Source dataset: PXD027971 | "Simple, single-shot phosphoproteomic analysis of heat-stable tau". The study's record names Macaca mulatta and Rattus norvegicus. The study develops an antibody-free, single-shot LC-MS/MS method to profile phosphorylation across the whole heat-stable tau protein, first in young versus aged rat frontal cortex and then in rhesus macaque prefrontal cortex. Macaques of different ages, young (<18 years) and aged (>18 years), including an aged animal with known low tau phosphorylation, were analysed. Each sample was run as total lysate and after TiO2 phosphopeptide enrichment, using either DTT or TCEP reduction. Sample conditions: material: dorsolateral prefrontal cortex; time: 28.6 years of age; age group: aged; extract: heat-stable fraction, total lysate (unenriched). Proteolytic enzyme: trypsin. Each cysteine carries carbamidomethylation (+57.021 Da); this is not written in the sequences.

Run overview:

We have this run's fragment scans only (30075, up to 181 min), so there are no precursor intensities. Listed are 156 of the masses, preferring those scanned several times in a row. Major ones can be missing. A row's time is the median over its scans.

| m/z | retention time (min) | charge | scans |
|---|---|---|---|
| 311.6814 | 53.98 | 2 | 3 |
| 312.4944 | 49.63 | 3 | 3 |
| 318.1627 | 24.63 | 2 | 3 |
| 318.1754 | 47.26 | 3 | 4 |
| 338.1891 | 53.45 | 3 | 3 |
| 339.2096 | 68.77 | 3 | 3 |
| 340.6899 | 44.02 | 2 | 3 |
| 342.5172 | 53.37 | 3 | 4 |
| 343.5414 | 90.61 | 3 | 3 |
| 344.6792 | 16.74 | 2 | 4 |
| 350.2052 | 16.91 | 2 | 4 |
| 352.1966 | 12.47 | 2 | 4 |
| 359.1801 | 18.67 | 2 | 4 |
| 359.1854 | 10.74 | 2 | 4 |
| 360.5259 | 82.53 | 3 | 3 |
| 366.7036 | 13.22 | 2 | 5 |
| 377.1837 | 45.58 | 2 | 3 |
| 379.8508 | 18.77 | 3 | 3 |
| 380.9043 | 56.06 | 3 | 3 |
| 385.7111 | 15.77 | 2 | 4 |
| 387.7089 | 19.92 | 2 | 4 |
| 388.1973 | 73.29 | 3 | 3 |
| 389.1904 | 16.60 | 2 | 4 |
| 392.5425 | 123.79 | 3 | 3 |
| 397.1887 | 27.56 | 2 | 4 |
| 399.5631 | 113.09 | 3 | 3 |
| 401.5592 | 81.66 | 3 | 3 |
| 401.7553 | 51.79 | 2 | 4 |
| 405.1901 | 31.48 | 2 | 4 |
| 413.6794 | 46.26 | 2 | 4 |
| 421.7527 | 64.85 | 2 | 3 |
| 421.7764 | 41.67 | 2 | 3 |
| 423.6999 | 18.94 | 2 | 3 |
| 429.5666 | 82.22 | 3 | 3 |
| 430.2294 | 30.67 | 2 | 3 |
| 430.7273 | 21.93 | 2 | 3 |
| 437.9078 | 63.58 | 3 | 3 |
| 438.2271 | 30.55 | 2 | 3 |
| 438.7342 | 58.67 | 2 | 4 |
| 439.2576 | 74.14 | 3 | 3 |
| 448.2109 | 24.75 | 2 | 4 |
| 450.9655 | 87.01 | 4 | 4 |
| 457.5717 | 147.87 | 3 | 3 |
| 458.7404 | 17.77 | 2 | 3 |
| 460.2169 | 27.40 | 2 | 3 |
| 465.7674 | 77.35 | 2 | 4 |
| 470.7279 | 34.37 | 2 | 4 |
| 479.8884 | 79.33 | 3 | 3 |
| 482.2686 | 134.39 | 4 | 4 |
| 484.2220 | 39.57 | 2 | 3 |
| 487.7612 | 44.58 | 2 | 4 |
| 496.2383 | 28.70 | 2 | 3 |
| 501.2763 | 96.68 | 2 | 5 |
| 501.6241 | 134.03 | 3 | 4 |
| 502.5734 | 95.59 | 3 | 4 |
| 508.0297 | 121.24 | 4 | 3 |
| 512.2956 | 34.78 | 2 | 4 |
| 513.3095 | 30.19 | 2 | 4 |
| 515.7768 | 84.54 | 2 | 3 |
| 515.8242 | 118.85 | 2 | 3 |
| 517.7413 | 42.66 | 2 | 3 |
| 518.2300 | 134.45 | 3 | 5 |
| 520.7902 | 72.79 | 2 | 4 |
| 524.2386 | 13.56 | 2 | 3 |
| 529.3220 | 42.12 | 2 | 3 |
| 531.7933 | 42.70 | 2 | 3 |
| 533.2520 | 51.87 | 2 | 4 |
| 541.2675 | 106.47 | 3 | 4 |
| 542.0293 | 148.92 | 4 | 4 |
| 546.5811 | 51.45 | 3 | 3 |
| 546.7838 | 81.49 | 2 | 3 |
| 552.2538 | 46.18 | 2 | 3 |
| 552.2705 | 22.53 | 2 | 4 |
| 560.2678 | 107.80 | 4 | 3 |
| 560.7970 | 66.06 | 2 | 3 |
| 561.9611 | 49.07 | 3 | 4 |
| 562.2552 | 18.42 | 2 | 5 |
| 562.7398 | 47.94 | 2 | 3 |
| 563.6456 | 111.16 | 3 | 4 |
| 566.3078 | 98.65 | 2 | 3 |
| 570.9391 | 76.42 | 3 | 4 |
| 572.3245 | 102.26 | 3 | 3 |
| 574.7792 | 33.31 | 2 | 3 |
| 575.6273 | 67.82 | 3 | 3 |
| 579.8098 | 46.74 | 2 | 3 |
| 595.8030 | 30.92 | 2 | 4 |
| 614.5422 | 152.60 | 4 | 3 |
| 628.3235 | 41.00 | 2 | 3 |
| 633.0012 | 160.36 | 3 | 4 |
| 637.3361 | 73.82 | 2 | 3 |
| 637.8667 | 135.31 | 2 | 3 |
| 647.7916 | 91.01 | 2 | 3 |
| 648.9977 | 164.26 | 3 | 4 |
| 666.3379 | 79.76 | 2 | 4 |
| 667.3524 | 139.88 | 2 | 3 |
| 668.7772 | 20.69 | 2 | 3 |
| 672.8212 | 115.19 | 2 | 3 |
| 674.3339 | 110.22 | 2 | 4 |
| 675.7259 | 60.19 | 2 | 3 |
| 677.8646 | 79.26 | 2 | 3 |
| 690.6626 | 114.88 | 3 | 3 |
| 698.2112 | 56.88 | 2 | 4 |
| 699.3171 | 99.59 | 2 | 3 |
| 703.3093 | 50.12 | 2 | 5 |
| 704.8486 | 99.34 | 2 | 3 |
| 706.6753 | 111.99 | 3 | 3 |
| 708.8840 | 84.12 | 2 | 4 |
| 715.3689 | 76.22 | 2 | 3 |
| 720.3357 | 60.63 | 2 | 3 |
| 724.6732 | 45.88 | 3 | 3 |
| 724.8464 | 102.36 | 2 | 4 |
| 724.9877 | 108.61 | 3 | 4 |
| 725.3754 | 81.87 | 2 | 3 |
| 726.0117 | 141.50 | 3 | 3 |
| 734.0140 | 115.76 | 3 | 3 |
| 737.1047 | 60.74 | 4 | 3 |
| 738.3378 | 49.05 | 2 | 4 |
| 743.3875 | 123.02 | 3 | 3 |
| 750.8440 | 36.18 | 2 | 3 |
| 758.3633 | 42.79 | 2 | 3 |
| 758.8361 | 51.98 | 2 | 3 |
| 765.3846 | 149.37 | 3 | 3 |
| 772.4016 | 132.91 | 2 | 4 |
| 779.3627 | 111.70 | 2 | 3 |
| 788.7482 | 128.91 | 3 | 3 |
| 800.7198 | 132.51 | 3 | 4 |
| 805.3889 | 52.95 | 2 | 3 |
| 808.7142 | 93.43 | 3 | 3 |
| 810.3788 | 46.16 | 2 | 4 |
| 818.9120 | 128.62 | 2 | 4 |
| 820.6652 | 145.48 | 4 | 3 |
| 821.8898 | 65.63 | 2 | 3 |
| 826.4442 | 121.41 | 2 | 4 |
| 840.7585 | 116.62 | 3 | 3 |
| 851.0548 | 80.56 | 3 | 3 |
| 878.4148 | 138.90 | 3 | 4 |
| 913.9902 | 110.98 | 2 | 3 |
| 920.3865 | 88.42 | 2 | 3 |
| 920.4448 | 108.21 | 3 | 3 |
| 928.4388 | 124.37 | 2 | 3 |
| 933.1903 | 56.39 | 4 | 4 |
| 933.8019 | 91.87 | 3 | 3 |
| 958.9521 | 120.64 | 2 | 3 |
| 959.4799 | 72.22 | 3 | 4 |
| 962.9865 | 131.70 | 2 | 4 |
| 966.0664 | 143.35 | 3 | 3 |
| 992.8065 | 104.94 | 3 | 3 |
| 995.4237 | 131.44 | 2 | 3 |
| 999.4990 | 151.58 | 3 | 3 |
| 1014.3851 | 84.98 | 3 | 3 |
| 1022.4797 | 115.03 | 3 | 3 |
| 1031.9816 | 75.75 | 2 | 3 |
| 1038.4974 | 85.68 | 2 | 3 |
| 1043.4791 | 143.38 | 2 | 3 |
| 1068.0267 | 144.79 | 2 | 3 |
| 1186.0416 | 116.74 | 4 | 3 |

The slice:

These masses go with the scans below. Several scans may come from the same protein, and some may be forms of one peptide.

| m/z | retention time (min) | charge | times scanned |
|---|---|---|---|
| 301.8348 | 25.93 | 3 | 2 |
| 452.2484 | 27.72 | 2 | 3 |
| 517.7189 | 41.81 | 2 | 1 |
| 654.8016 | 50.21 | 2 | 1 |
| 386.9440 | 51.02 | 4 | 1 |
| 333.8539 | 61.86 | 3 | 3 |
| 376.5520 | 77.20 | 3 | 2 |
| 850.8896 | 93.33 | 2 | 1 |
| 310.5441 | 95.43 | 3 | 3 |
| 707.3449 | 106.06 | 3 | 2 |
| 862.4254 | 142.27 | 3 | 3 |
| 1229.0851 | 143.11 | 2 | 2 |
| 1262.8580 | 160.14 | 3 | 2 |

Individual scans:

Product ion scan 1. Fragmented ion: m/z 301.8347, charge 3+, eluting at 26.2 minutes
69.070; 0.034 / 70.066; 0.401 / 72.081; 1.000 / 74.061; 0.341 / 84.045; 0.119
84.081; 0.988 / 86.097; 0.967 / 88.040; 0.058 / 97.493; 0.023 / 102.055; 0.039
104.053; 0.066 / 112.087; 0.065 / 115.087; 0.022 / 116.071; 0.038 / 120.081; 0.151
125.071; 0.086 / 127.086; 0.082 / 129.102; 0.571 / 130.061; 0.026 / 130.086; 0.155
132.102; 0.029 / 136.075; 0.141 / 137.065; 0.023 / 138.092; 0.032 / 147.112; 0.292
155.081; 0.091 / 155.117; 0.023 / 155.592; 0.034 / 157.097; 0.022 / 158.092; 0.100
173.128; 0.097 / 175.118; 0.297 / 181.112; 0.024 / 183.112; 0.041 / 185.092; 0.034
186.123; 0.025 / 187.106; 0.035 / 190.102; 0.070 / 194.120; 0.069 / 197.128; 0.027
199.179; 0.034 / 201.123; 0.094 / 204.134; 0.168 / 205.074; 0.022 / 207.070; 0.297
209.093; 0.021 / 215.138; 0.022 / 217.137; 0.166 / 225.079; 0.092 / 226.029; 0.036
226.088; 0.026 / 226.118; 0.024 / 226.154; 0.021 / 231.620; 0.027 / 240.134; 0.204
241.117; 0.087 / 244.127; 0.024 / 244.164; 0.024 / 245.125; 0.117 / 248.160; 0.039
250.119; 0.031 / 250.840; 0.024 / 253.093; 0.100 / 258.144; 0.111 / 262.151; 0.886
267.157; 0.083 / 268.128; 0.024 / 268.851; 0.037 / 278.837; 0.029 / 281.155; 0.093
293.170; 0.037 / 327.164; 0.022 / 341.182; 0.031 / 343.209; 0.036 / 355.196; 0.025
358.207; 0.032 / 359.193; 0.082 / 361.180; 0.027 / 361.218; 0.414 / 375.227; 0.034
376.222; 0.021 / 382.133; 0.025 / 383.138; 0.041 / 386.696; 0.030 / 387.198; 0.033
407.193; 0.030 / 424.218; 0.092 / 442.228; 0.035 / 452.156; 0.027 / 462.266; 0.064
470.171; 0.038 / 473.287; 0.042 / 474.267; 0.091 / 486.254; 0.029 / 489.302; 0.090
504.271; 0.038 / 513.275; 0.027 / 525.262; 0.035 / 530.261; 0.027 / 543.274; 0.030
Top candidate: KEPSTVSR - 99%
From: Microtubule-associated protein (EGK_04746, G7N8T0)
Ions assigned:
| m/z | ion |
|---|---|
| 70.066 | imm(P) |
| 72.081 | imm(V) |
| 74.061 | imm(T) |
| 84.045 | imm(E-18) |
| 84.081 | imm(K-17) |
| 102.055 | imm(E) |
| 112.087 | imm(R-17) |
| 158.092 | y1-17 |
| 175.118 | y1 |
| 181.112 | y3^2+ |
| 240.134 | b2-18 |
| 241.117 | b2-17 |
| 245.125 | y2-17 |
| 258.144 | b2 |
| 262.151 | y2 |
| 343.209 | y3-18 |
| 355.196 | b3 |
| 361.218 | y3 |
| 424.218 | b4-18 |
| 442.228 | b4 |
| 462.266 | y4 |
| 525.262 | b5-18 |
| 543.274 | b5 |

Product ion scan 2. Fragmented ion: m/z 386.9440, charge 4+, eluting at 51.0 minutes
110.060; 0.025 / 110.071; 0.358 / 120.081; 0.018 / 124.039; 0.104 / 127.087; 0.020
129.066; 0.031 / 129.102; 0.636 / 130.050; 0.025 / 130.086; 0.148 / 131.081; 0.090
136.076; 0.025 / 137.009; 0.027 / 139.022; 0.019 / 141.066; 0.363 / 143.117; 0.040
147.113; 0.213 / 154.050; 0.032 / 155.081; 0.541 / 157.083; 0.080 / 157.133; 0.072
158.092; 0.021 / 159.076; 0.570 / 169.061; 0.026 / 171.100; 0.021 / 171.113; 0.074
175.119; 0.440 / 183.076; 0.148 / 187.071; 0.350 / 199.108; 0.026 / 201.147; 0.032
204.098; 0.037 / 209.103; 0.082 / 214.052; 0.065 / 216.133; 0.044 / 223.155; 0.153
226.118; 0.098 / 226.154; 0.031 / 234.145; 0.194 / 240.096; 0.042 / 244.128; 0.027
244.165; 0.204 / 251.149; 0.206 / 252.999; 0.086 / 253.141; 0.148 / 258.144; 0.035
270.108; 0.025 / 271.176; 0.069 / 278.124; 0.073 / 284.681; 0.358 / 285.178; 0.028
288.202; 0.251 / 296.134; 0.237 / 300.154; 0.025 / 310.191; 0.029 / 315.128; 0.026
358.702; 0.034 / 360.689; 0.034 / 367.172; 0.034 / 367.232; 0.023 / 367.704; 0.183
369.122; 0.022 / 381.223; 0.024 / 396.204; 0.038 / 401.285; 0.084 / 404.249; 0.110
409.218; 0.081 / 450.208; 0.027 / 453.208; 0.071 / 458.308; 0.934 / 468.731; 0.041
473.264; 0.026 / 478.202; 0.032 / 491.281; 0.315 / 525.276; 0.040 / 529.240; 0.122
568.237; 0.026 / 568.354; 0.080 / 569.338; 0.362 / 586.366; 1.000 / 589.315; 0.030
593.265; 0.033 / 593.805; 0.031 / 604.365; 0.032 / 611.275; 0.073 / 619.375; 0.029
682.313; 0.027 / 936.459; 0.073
Top candidate: EASAHISDDKSGLSK - 99%
From: Microtubule-associated protein (EGK_04746, G7N8T0)
Ions assigned:
| m/z | ion |
|---|---|
| 110.071 | imm(H) |
| 129.102 | y1-18 |
| 130.086 | y1-17 |
| 147.113 | y1 |
| 183.076 | b2-18 |
| 216.133 | y2-18 |
| 234.145 | y2 |
| 270.108 | b3-18 |
| 310.191 | y6^2+ |
| 358.702 | y7-18^2+ |
| 367.704 | y7^2+ |
| 396.204 | y11^3+ |
| 404.249 | y4 |
| 468.731 | y9^2+ |
| 478.202 | b5-18 |
| 491.281 | y5 |
| 525.276 | y10^2+ |
| 593.805 | y11^2+ |
| 619.375 | y6 |
| 936.459 | y9 |

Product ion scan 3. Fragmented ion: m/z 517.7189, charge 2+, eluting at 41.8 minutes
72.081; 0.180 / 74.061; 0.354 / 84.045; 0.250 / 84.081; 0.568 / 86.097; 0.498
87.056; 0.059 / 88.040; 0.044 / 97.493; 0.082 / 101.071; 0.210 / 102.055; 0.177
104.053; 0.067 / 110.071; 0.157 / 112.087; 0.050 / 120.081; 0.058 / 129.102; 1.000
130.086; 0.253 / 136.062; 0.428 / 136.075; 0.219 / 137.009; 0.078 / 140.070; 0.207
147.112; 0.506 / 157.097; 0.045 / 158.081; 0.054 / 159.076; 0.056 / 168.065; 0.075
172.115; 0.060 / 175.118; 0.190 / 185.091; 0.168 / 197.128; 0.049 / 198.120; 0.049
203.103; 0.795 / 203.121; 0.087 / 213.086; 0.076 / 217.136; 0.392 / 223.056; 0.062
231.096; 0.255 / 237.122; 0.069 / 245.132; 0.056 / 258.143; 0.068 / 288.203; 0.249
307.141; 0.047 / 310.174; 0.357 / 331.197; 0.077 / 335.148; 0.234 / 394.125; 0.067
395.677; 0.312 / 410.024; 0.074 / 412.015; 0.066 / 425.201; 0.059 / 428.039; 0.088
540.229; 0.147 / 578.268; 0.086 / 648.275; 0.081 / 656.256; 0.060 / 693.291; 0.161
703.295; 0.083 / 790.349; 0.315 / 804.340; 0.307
Top candidate: TETYDDYK - 99%
From: Microtubule-associated protein (EGK_04746, G7N8T0)
Ions assigned:
| m/z | ion |
|---|---|
| 74.061 | a1 |
| 84.045 | imm(E-18) |
| 84.081 | imm(K-17) |
| 88.040 | imm(D) |
| 102.055 | imm(E) |
| 129.102 | y1-18 |
| 130.086 | y1-17 |
| 136.075 | imm(Y) |
| 147.112 | y1 |
| 203.103 | a2 |
| 213.086 | b2-18 |
| 231.096 | b2 |
| 310.174 | y2 |
| 394.125 | internal YDD |
| 425.201 | y3 |
| 540.229 | y4 |
| 703.295 | y5 |
| 804.340 | y6 |

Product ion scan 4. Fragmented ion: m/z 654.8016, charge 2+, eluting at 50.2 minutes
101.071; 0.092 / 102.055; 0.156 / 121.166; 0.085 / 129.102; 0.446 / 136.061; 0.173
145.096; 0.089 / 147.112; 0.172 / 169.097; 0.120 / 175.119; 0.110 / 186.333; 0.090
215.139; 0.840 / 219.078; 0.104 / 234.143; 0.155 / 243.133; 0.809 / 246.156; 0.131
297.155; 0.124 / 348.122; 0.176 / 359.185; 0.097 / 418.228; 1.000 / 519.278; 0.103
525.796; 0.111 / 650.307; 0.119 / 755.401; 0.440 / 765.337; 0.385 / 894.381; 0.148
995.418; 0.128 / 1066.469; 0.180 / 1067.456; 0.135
Top candidate: LEATQ[+0.9840]DMTPSSK - 99%
From: Microtubule-associated protein (EGK_04746, G7N8T0)
Ions assigned:
| m/z | ion |
|---|---|
| 102.055 | imm(E) |
| 129.102 | y1-18 |
| 147.112 | y1 |
| 215.139 | a2 |
| 234.143 | y2 |
| 243.133 | b2 |
| 348.122 | internal DMT |
| 418.228 | y4 |
| 519.278 | y5 |
| 650.307 | y6 |
| 765.337 | y7 |
| 894.381 | y8 |
| 995.418 | y9 |
| 1066.469 | y10 |

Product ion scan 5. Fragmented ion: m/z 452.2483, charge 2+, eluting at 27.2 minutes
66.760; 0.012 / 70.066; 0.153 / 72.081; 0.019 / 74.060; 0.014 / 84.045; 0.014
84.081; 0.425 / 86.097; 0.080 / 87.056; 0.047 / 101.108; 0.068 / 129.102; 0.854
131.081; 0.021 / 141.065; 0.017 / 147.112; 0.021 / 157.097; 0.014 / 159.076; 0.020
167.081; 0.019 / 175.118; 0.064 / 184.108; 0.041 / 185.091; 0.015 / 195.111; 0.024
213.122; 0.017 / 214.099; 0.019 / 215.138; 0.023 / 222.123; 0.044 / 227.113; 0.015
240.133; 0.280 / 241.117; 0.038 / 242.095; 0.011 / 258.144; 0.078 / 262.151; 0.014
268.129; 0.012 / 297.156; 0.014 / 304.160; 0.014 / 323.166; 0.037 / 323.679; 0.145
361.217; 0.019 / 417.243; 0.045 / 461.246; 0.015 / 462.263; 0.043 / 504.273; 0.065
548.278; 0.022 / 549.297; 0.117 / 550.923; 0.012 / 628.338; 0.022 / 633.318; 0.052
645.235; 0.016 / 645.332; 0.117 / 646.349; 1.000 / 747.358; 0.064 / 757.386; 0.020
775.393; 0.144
The same neutral mass as scan 1, at another charge. Recurring here: scan 1's b2, y1, y2, y3 and y4.
Top candidate: KEPSTVSR - 99%
From: Microtubule-associated protein (EGK_04746, G7N8T0)
Ions assigned:
| m/z | ion |
|---|---|
| 70.066 | imm(P) |
| 72.081 | imm(V) |
| 74.060 | imm(T) |
| 84.045 | imm(E-18) |
| 84.081 | imm(K-17) |
| 101.108 | a1 |
| 157.097 | internal PS-28 |
| 167.081 | internal PS-18 |
| 175.118 | y1 |
| 185.091 | internal PS |
| 240.133 | b2-18 |
| 241.117 | b2-17 |
| 258.144 | b2 |
| 262.151 | y2 |
| 323.679 | y6^2+ |
| 361.217 | y3 |
| 462.263 | y4 |
| 549.297 | y5 |
| 628.338 | y6-18 |
| 646.349 | y6 |
| 757.386 | y7-18 |
| 775.393 | y7 |

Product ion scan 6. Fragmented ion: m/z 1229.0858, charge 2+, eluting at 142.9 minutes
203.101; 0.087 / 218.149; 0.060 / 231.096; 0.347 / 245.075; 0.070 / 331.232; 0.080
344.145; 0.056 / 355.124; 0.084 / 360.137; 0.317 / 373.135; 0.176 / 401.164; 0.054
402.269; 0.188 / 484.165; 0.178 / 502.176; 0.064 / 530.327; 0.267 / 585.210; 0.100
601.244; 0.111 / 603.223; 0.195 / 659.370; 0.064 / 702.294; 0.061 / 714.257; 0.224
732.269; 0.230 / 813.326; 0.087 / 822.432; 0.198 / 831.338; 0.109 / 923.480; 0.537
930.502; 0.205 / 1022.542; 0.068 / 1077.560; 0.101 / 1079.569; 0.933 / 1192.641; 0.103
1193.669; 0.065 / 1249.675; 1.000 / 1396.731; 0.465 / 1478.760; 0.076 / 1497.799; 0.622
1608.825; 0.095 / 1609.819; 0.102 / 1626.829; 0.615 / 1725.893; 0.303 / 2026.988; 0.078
Top candidate: TEEAGDEVETFGLGVTYEQALAK - 99%
From: Microtubule-associated protein (EGK_04746, G7N8T0)
Ions assigned:
| m/z | ion |
|---|---|
| 203.101 | a2 |
| 218.149 | y2 |
| 231.096 | b2 |
| 245.075 | internal DE |
| 331.232 | y3 |
| 344.145 | internal DEV |
| 360.137 | b3 |
| 373.135 | internal EAGD |
| 401.164 | internal GDEV |
| 402.269 | y4 |
| 530.327 | y5 |
| 585.210 | b6-18 |
| 603.223 | b6 |
| 659.370 | y6 |
| 714.257 | b7-18 |
| 732.269 | b7 |
| 813.326 | b8-18 |
| 822.432 | y7 |
| 831.338 | b8 |
| 923.480 | y8 |
| 1022.542 | y9 |
| 1079.569 | y10 |
| 1192.641 | y11 |
| 1249.675 | y12 |
| 1396.731 | y13 |
| 1497.799 | y14 |
| 1608.825 | y15-18 |
| 1609.819 | y15-18 isotope |
| 1626.829 | y15 |
| 1725.893 | y16 |
| 2026.988 | y19 |

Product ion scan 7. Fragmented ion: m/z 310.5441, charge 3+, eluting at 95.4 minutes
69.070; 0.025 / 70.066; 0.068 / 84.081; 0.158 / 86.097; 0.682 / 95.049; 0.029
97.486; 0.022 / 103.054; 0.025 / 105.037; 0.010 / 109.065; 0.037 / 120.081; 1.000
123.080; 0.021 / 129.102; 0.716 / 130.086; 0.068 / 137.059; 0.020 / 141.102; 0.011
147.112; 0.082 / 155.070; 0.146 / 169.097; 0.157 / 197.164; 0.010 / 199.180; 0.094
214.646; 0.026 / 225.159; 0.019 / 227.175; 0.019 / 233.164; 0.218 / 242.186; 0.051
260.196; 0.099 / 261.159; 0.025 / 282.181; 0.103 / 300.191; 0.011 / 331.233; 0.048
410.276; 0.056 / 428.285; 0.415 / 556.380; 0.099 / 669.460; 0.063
Top candidate: FILKPAIK - 99%
From: Microtubule-associated protein (EGK_04746, G7N8T0)
Ions assigned:
| m/z | ion |
|---|---|
| 70.066 | imm(P) |
| 84.081 | imm(K-17) |
| 86.097 | imm(L/I) |
| 120.081 | imm(F) |
| 129.102 | y1-18 |
| 130.086 | y1-17 |
| 141.102 | internal PA-28 |
| 147.112 | y1 |
| 169.097 | internal PA |
| 199.180 | internal IL-28 |
| 214.646 | y4^2+ |
| 227.175 | internal IL |
| 233.164 | a2 |
| 242.186 | y2-18 |
| 260.196 | y2 |
| 261.159 | b2 |
| 282.181 | internal PAI |
| 331.233 | y3 |
| 410.276 | y4-18 |
| 428.285 | y4 |
| 556.380 | y5 |
| 669.460 | y6 |

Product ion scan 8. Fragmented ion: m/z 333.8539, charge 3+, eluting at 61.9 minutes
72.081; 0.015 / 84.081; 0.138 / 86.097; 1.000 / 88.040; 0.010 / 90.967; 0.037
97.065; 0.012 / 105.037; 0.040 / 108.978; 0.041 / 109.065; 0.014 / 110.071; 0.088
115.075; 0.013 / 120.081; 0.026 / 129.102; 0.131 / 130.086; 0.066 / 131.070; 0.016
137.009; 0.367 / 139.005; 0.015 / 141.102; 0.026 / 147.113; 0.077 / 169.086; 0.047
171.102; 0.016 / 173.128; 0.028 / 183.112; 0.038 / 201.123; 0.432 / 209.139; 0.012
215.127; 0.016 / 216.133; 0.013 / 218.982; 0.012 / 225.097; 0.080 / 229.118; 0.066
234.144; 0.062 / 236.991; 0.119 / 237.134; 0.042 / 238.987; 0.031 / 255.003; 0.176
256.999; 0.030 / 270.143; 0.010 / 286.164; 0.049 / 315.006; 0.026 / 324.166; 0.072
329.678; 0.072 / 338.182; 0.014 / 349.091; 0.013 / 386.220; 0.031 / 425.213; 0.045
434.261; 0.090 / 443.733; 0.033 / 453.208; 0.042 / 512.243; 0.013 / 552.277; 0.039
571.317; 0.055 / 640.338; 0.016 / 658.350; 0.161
Top candidate: IDLSHVTSK - 99%
From: Microtubule-associated protein (EGK_04746, G7N8T0)
Ions assigned:
| m/z | ion |
|---|---|
| 72.081 | imm(V) |
| 84.081 | imm(K-17) |
| 86.097 | imm(L/I) |
| 88.040 | imm(D) |
| 109.065 | y2-17^2+ |
| 110.071 | imm(H) |
| 129.102 | y1-18 |
| 130.086 | y1-17 |
| 147.113 | y1 |
| 201.123 | a2 |
| 209.139 | internal HV-28 |
| 216.133 | y2-18 |
| 225.097 | internal SH |
| 229.118 | b2 |
| 234.144 | y2 |
| 237.134 | internal HV |
| 286.164 | y5^2+ |
| 324.166 | internal SHV |
| 329.678 | y6^2+ |
| 338.182 | internal LSH |
| 386.220 | y7^2+ |
| 425.213 | internal SHVT |
| 434.261 | y4 |
| 443.733 | y8^2+ |
| 453.208 | internal DLSH |
| 571.317 | y5 |
| 640.338 | y6-18 |
| 658.350 | y6 |

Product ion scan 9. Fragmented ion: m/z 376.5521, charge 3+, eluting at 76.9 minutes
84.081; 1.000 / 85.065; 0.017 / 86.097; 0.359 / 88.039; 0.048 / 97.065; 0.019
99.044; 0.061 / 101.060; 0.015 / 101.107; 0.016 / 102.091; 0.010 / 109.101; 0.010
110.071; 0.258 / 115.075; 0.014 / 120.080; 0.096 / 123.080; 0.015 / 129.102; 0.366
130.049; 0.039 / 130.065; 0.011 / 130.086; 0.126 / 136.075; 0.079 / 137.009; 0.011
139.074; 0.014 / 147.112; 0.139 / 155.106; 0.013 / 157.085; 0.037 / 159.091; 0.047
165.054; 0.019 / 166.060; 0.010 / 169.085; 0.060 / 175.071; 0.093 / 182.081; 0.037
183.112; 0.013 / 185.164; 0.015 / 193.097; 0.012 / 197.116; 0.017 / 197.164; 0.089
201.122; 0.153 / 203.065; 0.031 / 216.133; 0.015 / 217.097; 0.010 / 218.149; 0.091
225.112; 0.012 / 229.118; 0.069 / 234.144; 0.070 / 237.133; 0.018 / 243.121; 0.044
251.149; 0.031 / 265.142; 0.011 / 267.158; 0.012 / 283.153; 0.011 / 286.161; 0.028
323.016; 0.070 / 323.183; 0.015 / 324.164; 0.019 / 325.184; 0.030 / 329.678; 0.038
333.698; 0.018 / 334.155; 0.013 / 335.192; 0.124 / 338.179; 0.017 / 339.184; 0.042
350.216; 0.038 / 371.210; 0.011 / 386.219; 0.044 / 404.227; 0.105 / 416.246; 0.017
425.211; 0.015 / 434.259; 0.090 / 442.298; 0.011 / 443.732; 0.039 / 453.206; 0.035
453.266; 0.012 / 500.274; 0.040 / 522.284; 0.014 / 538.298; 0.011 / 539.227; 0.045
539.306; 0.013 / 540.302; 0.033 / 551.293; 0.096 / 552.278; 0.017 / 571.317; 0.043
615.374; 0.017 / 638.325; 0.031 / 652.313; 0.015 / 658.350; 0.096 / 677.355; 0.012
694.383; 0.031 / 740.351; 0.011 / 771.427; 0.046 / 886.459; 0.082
Compared with scan 8, this peptide measures about 128.09 Da heavier. The peaks in common include scan 8's y2, y4, y5, y5^2+, y6, y6^2+, y7^2+ and y8^2+.
Top candidate: KIDLSHVTSK - 99%
From: Microtubule-associated protein (EGK_04746, G7N8T0)
Ions assigned:
| m/z | ion |
|---|---|
| 84.081 | imm(K-17) |
| 86.097 | imm(L/I) |
| 88.039 | imm(D) |
| 101.107 | a1 |
| 110.071 | imm(H) |
| 129.102 | y1-18 |
| 130.086 | y1-17 |
| 147.112 | y1 |
| 216.133 | y2-18 |
| 234.144 | y2 |
| 286.161 | y5^2+ |
| 324.164 | internal SHV |
| 329.678 | y6^2+ |
| 335.192 | y3 |
| 338.179 | internal LSH |
| 339.184 | b6-17^2+ |
| 386.219 | y7^2+ |
| 416.246 | y4-18 |
| 425.211 | internal SHVT |
| 434.259 | y4 |
| 443.732 | y8^2+ |
| 453.206 | internal DLSH |
| 453.266 | b4-17 |
| 500.274 | y9^2+ |
| 540.302 | b5-17 |
| 571.317 | y5 |
| 658.350 | y6 |
| 677.355 | b6-17 |
| 694.383 | b6 |
| 771.427 | y7 |
| 886.459 | y8 |

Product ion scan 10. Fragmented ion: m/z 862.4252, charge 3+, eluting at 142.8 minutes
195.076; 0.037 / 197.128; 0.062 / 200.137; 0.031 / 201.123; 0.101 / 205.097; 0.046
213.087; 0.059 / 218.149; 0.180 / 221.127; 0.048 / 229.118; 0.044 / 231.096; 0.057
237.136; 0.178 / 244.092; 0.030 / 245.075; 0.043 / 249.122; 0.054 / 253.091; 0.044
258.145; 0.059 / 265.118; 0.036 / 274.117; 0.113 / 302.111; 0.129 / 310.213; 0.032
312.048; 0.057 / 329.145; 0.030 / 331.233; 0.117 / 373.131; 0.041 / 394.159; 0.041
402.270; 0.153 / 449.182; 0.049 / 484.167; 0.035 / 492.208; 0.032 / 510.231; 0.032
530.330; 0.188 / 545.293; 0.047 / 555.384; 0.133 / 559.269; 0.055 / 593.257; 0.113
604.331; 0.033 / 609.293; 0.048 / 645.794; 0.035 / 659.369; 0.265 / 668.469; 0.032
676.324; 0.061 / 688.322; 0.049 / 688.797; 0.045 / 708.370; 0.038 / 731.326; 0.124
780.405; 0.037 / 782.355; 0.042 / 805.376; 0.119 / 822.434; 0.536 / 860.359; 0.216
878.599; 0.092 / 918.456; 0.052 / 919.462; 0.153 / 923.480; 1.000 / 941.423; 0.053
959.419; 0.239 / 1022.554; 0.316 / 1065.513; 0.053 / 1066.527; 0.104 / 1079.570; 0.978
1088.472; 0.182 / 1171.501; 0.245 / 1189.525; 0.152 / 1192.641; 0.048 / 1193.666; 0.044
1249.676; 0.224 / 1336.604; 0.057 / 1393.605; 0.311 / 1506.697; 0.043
Against scan 6, this peptide measures about 128.10 Da heavier. Shared peaks include that scan's y5, y6, y7, y8, y9, y10, y11 and y12. Moved by the same mass: scan 6's b6 to 731.326 (b7 here), b7 to 860.359 (b8 here), b8 to 959.419 (b9 here).
Top candidate: KTEEAGDEVETFGLGVTYEQALAK - 99%
From: Microtubule-associated protein (EGK_04746, G7N8T0)
Ions assigned:
| m/z | ion |
|---|---|
| 200.137 | y2-18 |
| 201.123 | y2-17 |
| 205.097 | internal FG |
| 213.087 | internal TE-18 |
| 218.149 | y2 |
| 221.127 | internal TF-28 |
| 229.118 | internal EV |
| 231.096 | internal TE |
| 244.092 | internal AGD |
| 245.075 | internal DE |
| 249.122 | internal TF |
| 258.145 | internal GVT |
| 265.118 | internal TY |
| 329.145 | internal EQA |
| 331.233 | y3 |
| 394.159 | internal TYE |
| 402.270 | y4 |
| 492.208 | internal YEQA |
| 530.330 | y5 |
| 559.269 | b5 |
| 659.369 | y6 |
| 688.797 | b13-17^2+ |
| 731.326 | b7 |
| 782.355 | b15^2+ |
| 822.434 | y7 |
| 860.359 | b8 |
| 919.462 | y17-17^2+ |
| 923.480 | y8 |
| 941.423 | b9-18 |
| 959.419 | b9 |
| 1022.554 | y9 |
| 1079.570 | y10 |
| 1088.472 | b10 |
| 1171.501 | b11-18 |
| 1189.525 | b11 |
| 1192.641 | y11 |
| 1249.676 | y12 |
| 1336.604 | b12 |
| 1393.605 | b13 |
| 1506.697 | b14 |

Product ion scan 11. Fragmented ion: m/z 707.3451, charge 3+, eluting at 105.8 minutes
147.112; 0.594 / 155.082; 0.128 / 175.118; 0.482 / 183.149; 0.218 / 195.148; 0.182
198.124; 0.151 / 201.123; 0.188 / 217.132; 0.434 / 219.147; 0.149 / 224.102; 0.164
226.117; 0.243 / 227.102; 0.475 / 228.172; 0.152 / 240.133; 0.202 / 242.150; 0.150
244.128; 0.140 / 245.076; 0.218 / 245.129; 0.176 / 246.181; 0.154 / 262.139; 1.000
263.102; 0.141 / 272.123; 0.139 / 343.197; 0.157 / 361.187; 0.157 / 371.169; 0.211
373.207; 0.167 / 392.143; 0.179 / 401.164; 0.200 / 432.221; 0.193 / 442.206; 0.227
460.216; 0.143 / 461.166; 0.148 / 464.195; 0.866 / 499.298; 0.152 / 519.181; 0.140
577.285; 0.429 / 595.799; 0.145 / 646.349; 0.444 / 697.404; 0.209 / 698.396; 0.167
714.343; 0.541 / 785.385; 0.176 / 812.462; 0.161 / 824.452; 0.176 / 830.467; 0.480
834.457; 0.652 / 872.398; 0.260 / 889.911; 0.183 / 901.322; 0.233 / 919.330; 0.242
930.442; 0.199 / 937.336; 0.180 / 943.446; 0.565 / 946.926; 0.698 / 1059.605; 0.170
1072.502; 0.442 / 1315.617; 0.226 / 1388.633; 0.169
Top candidate: VKDEFSVDKEASAHISDDK - 99%
From: Microtubule-associated protein (EGK_04746, G7N8T0)
Ions assigned:
| m/z | ion |
|---|---|
| 147.112 | y1 |
| 228.172 | b2 |
| 244.128 | y2-18 |
| 262.139 | y2 |
| 343.197 | b3 |
| 392.143 | internal DEF |
| 464.195 | y4 |
| 577.285 | y5 |
| 714.343 | y6 |
| 785.385 | y7 |
| 872.398 | y8 |
| 943.446 | y9 |
| 946.926 | y17^2+ |
| 1072.502 | y10 |
| 1315.617 | y12 |

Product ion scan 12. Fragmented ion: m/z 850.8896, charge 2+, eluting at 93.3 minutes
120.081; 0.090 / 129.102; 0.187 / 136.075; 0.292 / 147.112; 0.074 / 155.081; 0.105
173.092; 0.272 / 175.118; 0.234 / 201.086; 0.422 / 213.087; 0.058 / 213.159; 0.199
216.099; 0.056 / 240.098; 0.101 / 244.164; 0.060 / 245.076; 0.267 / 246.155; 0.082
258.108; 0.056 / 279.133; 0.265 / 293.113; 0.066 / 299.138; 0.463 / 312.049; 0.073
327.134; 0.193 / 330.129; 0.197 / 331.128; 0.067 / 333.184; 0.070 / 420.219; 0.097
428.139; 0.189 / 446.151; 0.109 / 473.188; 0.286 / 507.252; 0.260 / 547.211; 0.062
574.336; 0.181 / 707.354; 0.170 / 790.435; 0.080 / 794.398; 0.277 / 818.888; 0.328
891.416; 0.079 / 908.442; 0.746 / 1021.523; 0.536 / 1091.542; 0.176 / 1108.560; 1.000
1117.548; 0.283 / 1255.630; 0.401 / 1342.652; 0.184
Top candidate: DENSFSLNSSLSSSAR - 99%
From: Microtubule-associated protein (EGK_04746, G7N8T0)
Ions assigned:
| m/z | ion |
|---|---|
| 120.081 | imm(F) |
| 175.118 | y1 |
| 245.076 | b2 |
| 246.155 | y2 |
| 331.128 | a3 |
| 333.184 | y3 |
| 420.219 | y4 |
| 428.139 | b4-18 |
| 446.151 | b4 |
| 507.252 | y5 |
| 794.398 | y8 |
| 891.416 | y9-17 |
| 908.442 | y9 |
| 1021.523 | y10 |
| 1108.560 | y11 |
| 1255.630 | y12 |
| 1342.652 | y13 |

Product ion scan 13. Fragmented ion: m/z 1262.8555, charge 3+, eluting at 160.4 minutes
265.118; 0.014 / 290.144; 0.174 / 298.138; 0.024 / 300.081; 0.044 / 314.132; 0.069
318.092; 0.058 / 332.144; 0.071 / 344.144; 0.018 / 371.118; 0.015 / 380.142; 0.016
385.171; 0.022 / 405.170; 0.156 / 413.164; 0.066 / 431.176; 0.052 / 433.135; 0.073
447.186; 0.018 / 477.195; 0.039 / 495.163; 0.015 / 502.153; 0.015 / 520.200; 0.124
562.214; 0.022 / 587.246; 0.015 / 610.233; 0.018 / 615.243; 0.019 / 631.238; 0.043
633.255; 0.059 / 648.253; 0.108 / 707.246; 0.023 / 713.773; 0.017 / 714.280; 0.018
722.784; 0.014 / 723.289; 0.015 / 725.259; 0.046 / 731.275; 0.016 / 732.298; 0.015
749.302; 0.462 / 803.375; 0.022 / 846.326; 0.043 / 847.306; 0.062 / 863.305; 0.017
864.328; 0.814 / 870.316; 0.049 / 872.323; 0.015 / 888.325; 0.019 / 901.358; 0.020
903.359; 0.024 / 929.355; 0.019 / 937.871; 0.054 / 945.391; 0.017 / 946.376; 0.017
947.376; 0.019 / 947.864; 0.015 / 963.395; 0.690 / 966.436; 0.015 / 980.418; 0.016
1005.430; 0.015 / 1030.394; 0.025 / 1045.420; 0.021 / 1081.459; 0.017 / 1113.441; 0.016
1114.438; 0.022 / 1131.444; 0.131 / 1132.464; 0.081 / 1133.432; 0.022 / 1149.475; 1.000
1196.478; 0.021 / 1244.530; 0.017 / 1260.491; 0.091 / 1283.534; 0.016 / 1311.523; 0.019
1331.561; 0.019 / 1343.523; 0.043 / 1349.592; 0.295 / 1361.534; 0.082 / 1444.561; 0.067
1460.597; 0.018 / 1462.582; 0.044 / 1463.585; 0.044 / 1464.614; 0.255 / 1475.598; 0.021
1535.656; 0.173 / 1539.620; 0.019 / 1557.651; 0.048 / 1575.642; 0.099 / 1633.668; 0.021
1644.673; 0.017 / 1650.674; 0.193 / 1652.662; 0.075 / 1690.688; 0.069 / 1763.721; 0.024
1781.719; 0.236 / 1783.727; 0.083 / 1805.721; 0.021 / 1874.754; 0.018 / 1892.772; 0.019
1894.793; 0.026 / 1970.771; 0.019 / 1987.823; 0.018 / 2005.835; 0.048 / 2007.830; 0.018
Top candidate: TETYDDYKDETTIDDSIMDADSLWVDTQDDDR - 99%
From: Microtubule-associated protein (EGK_04746, G7N8T0)
Ions assigned:
| m/z | ion |
|---|---|
| 265.118 | internal TY |
| 290.144 | y2 |
| 300.081 | internal DDS-18 |
| 314.132 | b3-18 |
| 318.092 | internal DDS |
| 332.144 | b3 |
| 344.144 | internal IDD |
| 380.142 | internal TYD |
| 405.170 | y3 |
| 431.176 | internal IDDS |
| 433.135 | internal MDAD |
| 447.186 | internal DSIM |
| 477.195 | b4-18 |
| 520.200 | y4 |
| 610.233 | b5 |
| 648.253 | y5 |
| 707.246 | b6-18 |
| 722.784 | b12-18^2+ |
| 723.289 | b12-18^2+ isotope |
| 725.259 | b6 |
| 749.302 | y6 |
| 846.326 | y7-18 |
| 847.306 | y7-17 |
| 864.328 | y7 |
| 870.316 | b7-18 |
| 888.325 | b7 |
| 903.359 | b15^2+ |
| 937.871 | b16-18^2+ |
| 945.391 | y8-18 |
| 946.376 | y8-17 |
| 947.376 | y8-17 isotope |
| 963.395 | y8 |
| 1113.441 | b9-18 |
| 1131.444 | b9 |
| 1149.475 | y9 |
| 1260.491 | b10 |
| 1343.523 | b11-18 |
| 1349.592 | y11 |
| 1361.534 | b11 |
| 1444.561 | b12-18 |
| 1462.582 | b12 |
| 1463.585 | b12 isotope |
| 1464.614 | y12 |
| 1535.656 | y13 |
| 1557.651 | b13-18 |
| 1633.668 | y14-17 |
| 1650.674 | y14 |
| 1690.688 | b14 |
| 1763.721 | y15-18 |
| 1781.719 | y15 |
| 1805.721 | b15 |
| 1874.754 | b16-18 |
| 1894.793 | y16 |
| 1987.823 | b17-18 |
| 2005.835 | b17 |

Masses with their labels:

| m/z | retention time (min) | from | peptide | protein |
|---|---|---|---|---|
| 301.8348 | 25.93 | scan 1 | KEPSTVSR | Microtubule-associated protein (G7N8T0) |
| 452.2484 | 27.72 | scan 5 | KEPSTVSR | Microtubule-associated protein (G7N8T0) |
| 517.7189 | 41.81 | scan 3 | TETYDDYK | Microtubule-associated protein (G7N8T0) |
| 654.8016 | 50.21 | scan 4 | LEATQ[+0.9840]DMTPSSK | Microtubule-associated protein (G7N8T0) |
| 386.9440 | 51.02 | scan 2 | EASAHISDDKSGLSK | Microtubule-associated protein (G7N8T0) |
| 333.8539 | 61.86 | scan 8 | IDLSHVTSK | Microtubule-associated protein (G7N8T0) |
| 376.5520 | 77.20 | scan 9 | KIDLSHVTSK | Microtubule-associated protein (G7N8T0) |
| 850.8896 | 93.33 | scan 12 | DENSFSLNSSLSSSAR | Microtubule-associated protein (G7N8T0) |
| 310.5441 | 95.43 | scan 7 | FILKPAIK | Microtubule-associated protein (G7N8T0) |
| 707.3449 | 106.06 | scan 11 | VKDEFSVDKEASAHISDDK | Microtubule-associated protein (G7N8T0) |
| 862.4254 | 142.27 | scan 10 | KTEEAGDEVETFGLGVTYEQALAK | Microtubule-associated protein (G7N8T0) |
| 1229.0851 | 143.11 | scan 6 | TEEAGDEVETFGLGVTYEQALAK | Microtubule-associated protein (G7N8T0) |
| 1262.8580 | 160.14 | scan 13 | TETYDDYKDETTIDDSIMDADSLWVDTQDDDR | Microtubule-associated protein (G7N8T0) |

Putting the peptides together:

- Scans 1, 2, 3, 4, 5, 6, 7, 8, 9, 10, 11, 12 and 13: 12 peptides of Microtubule-associated protein (EGK_04746, G7N8T0). These scans cover residues 925-948, 979-1002, 1072-1083, 1366-1397, 1448-1455, 1485-1492, 1559-1574 and 1698-1707 of its 1827 residues.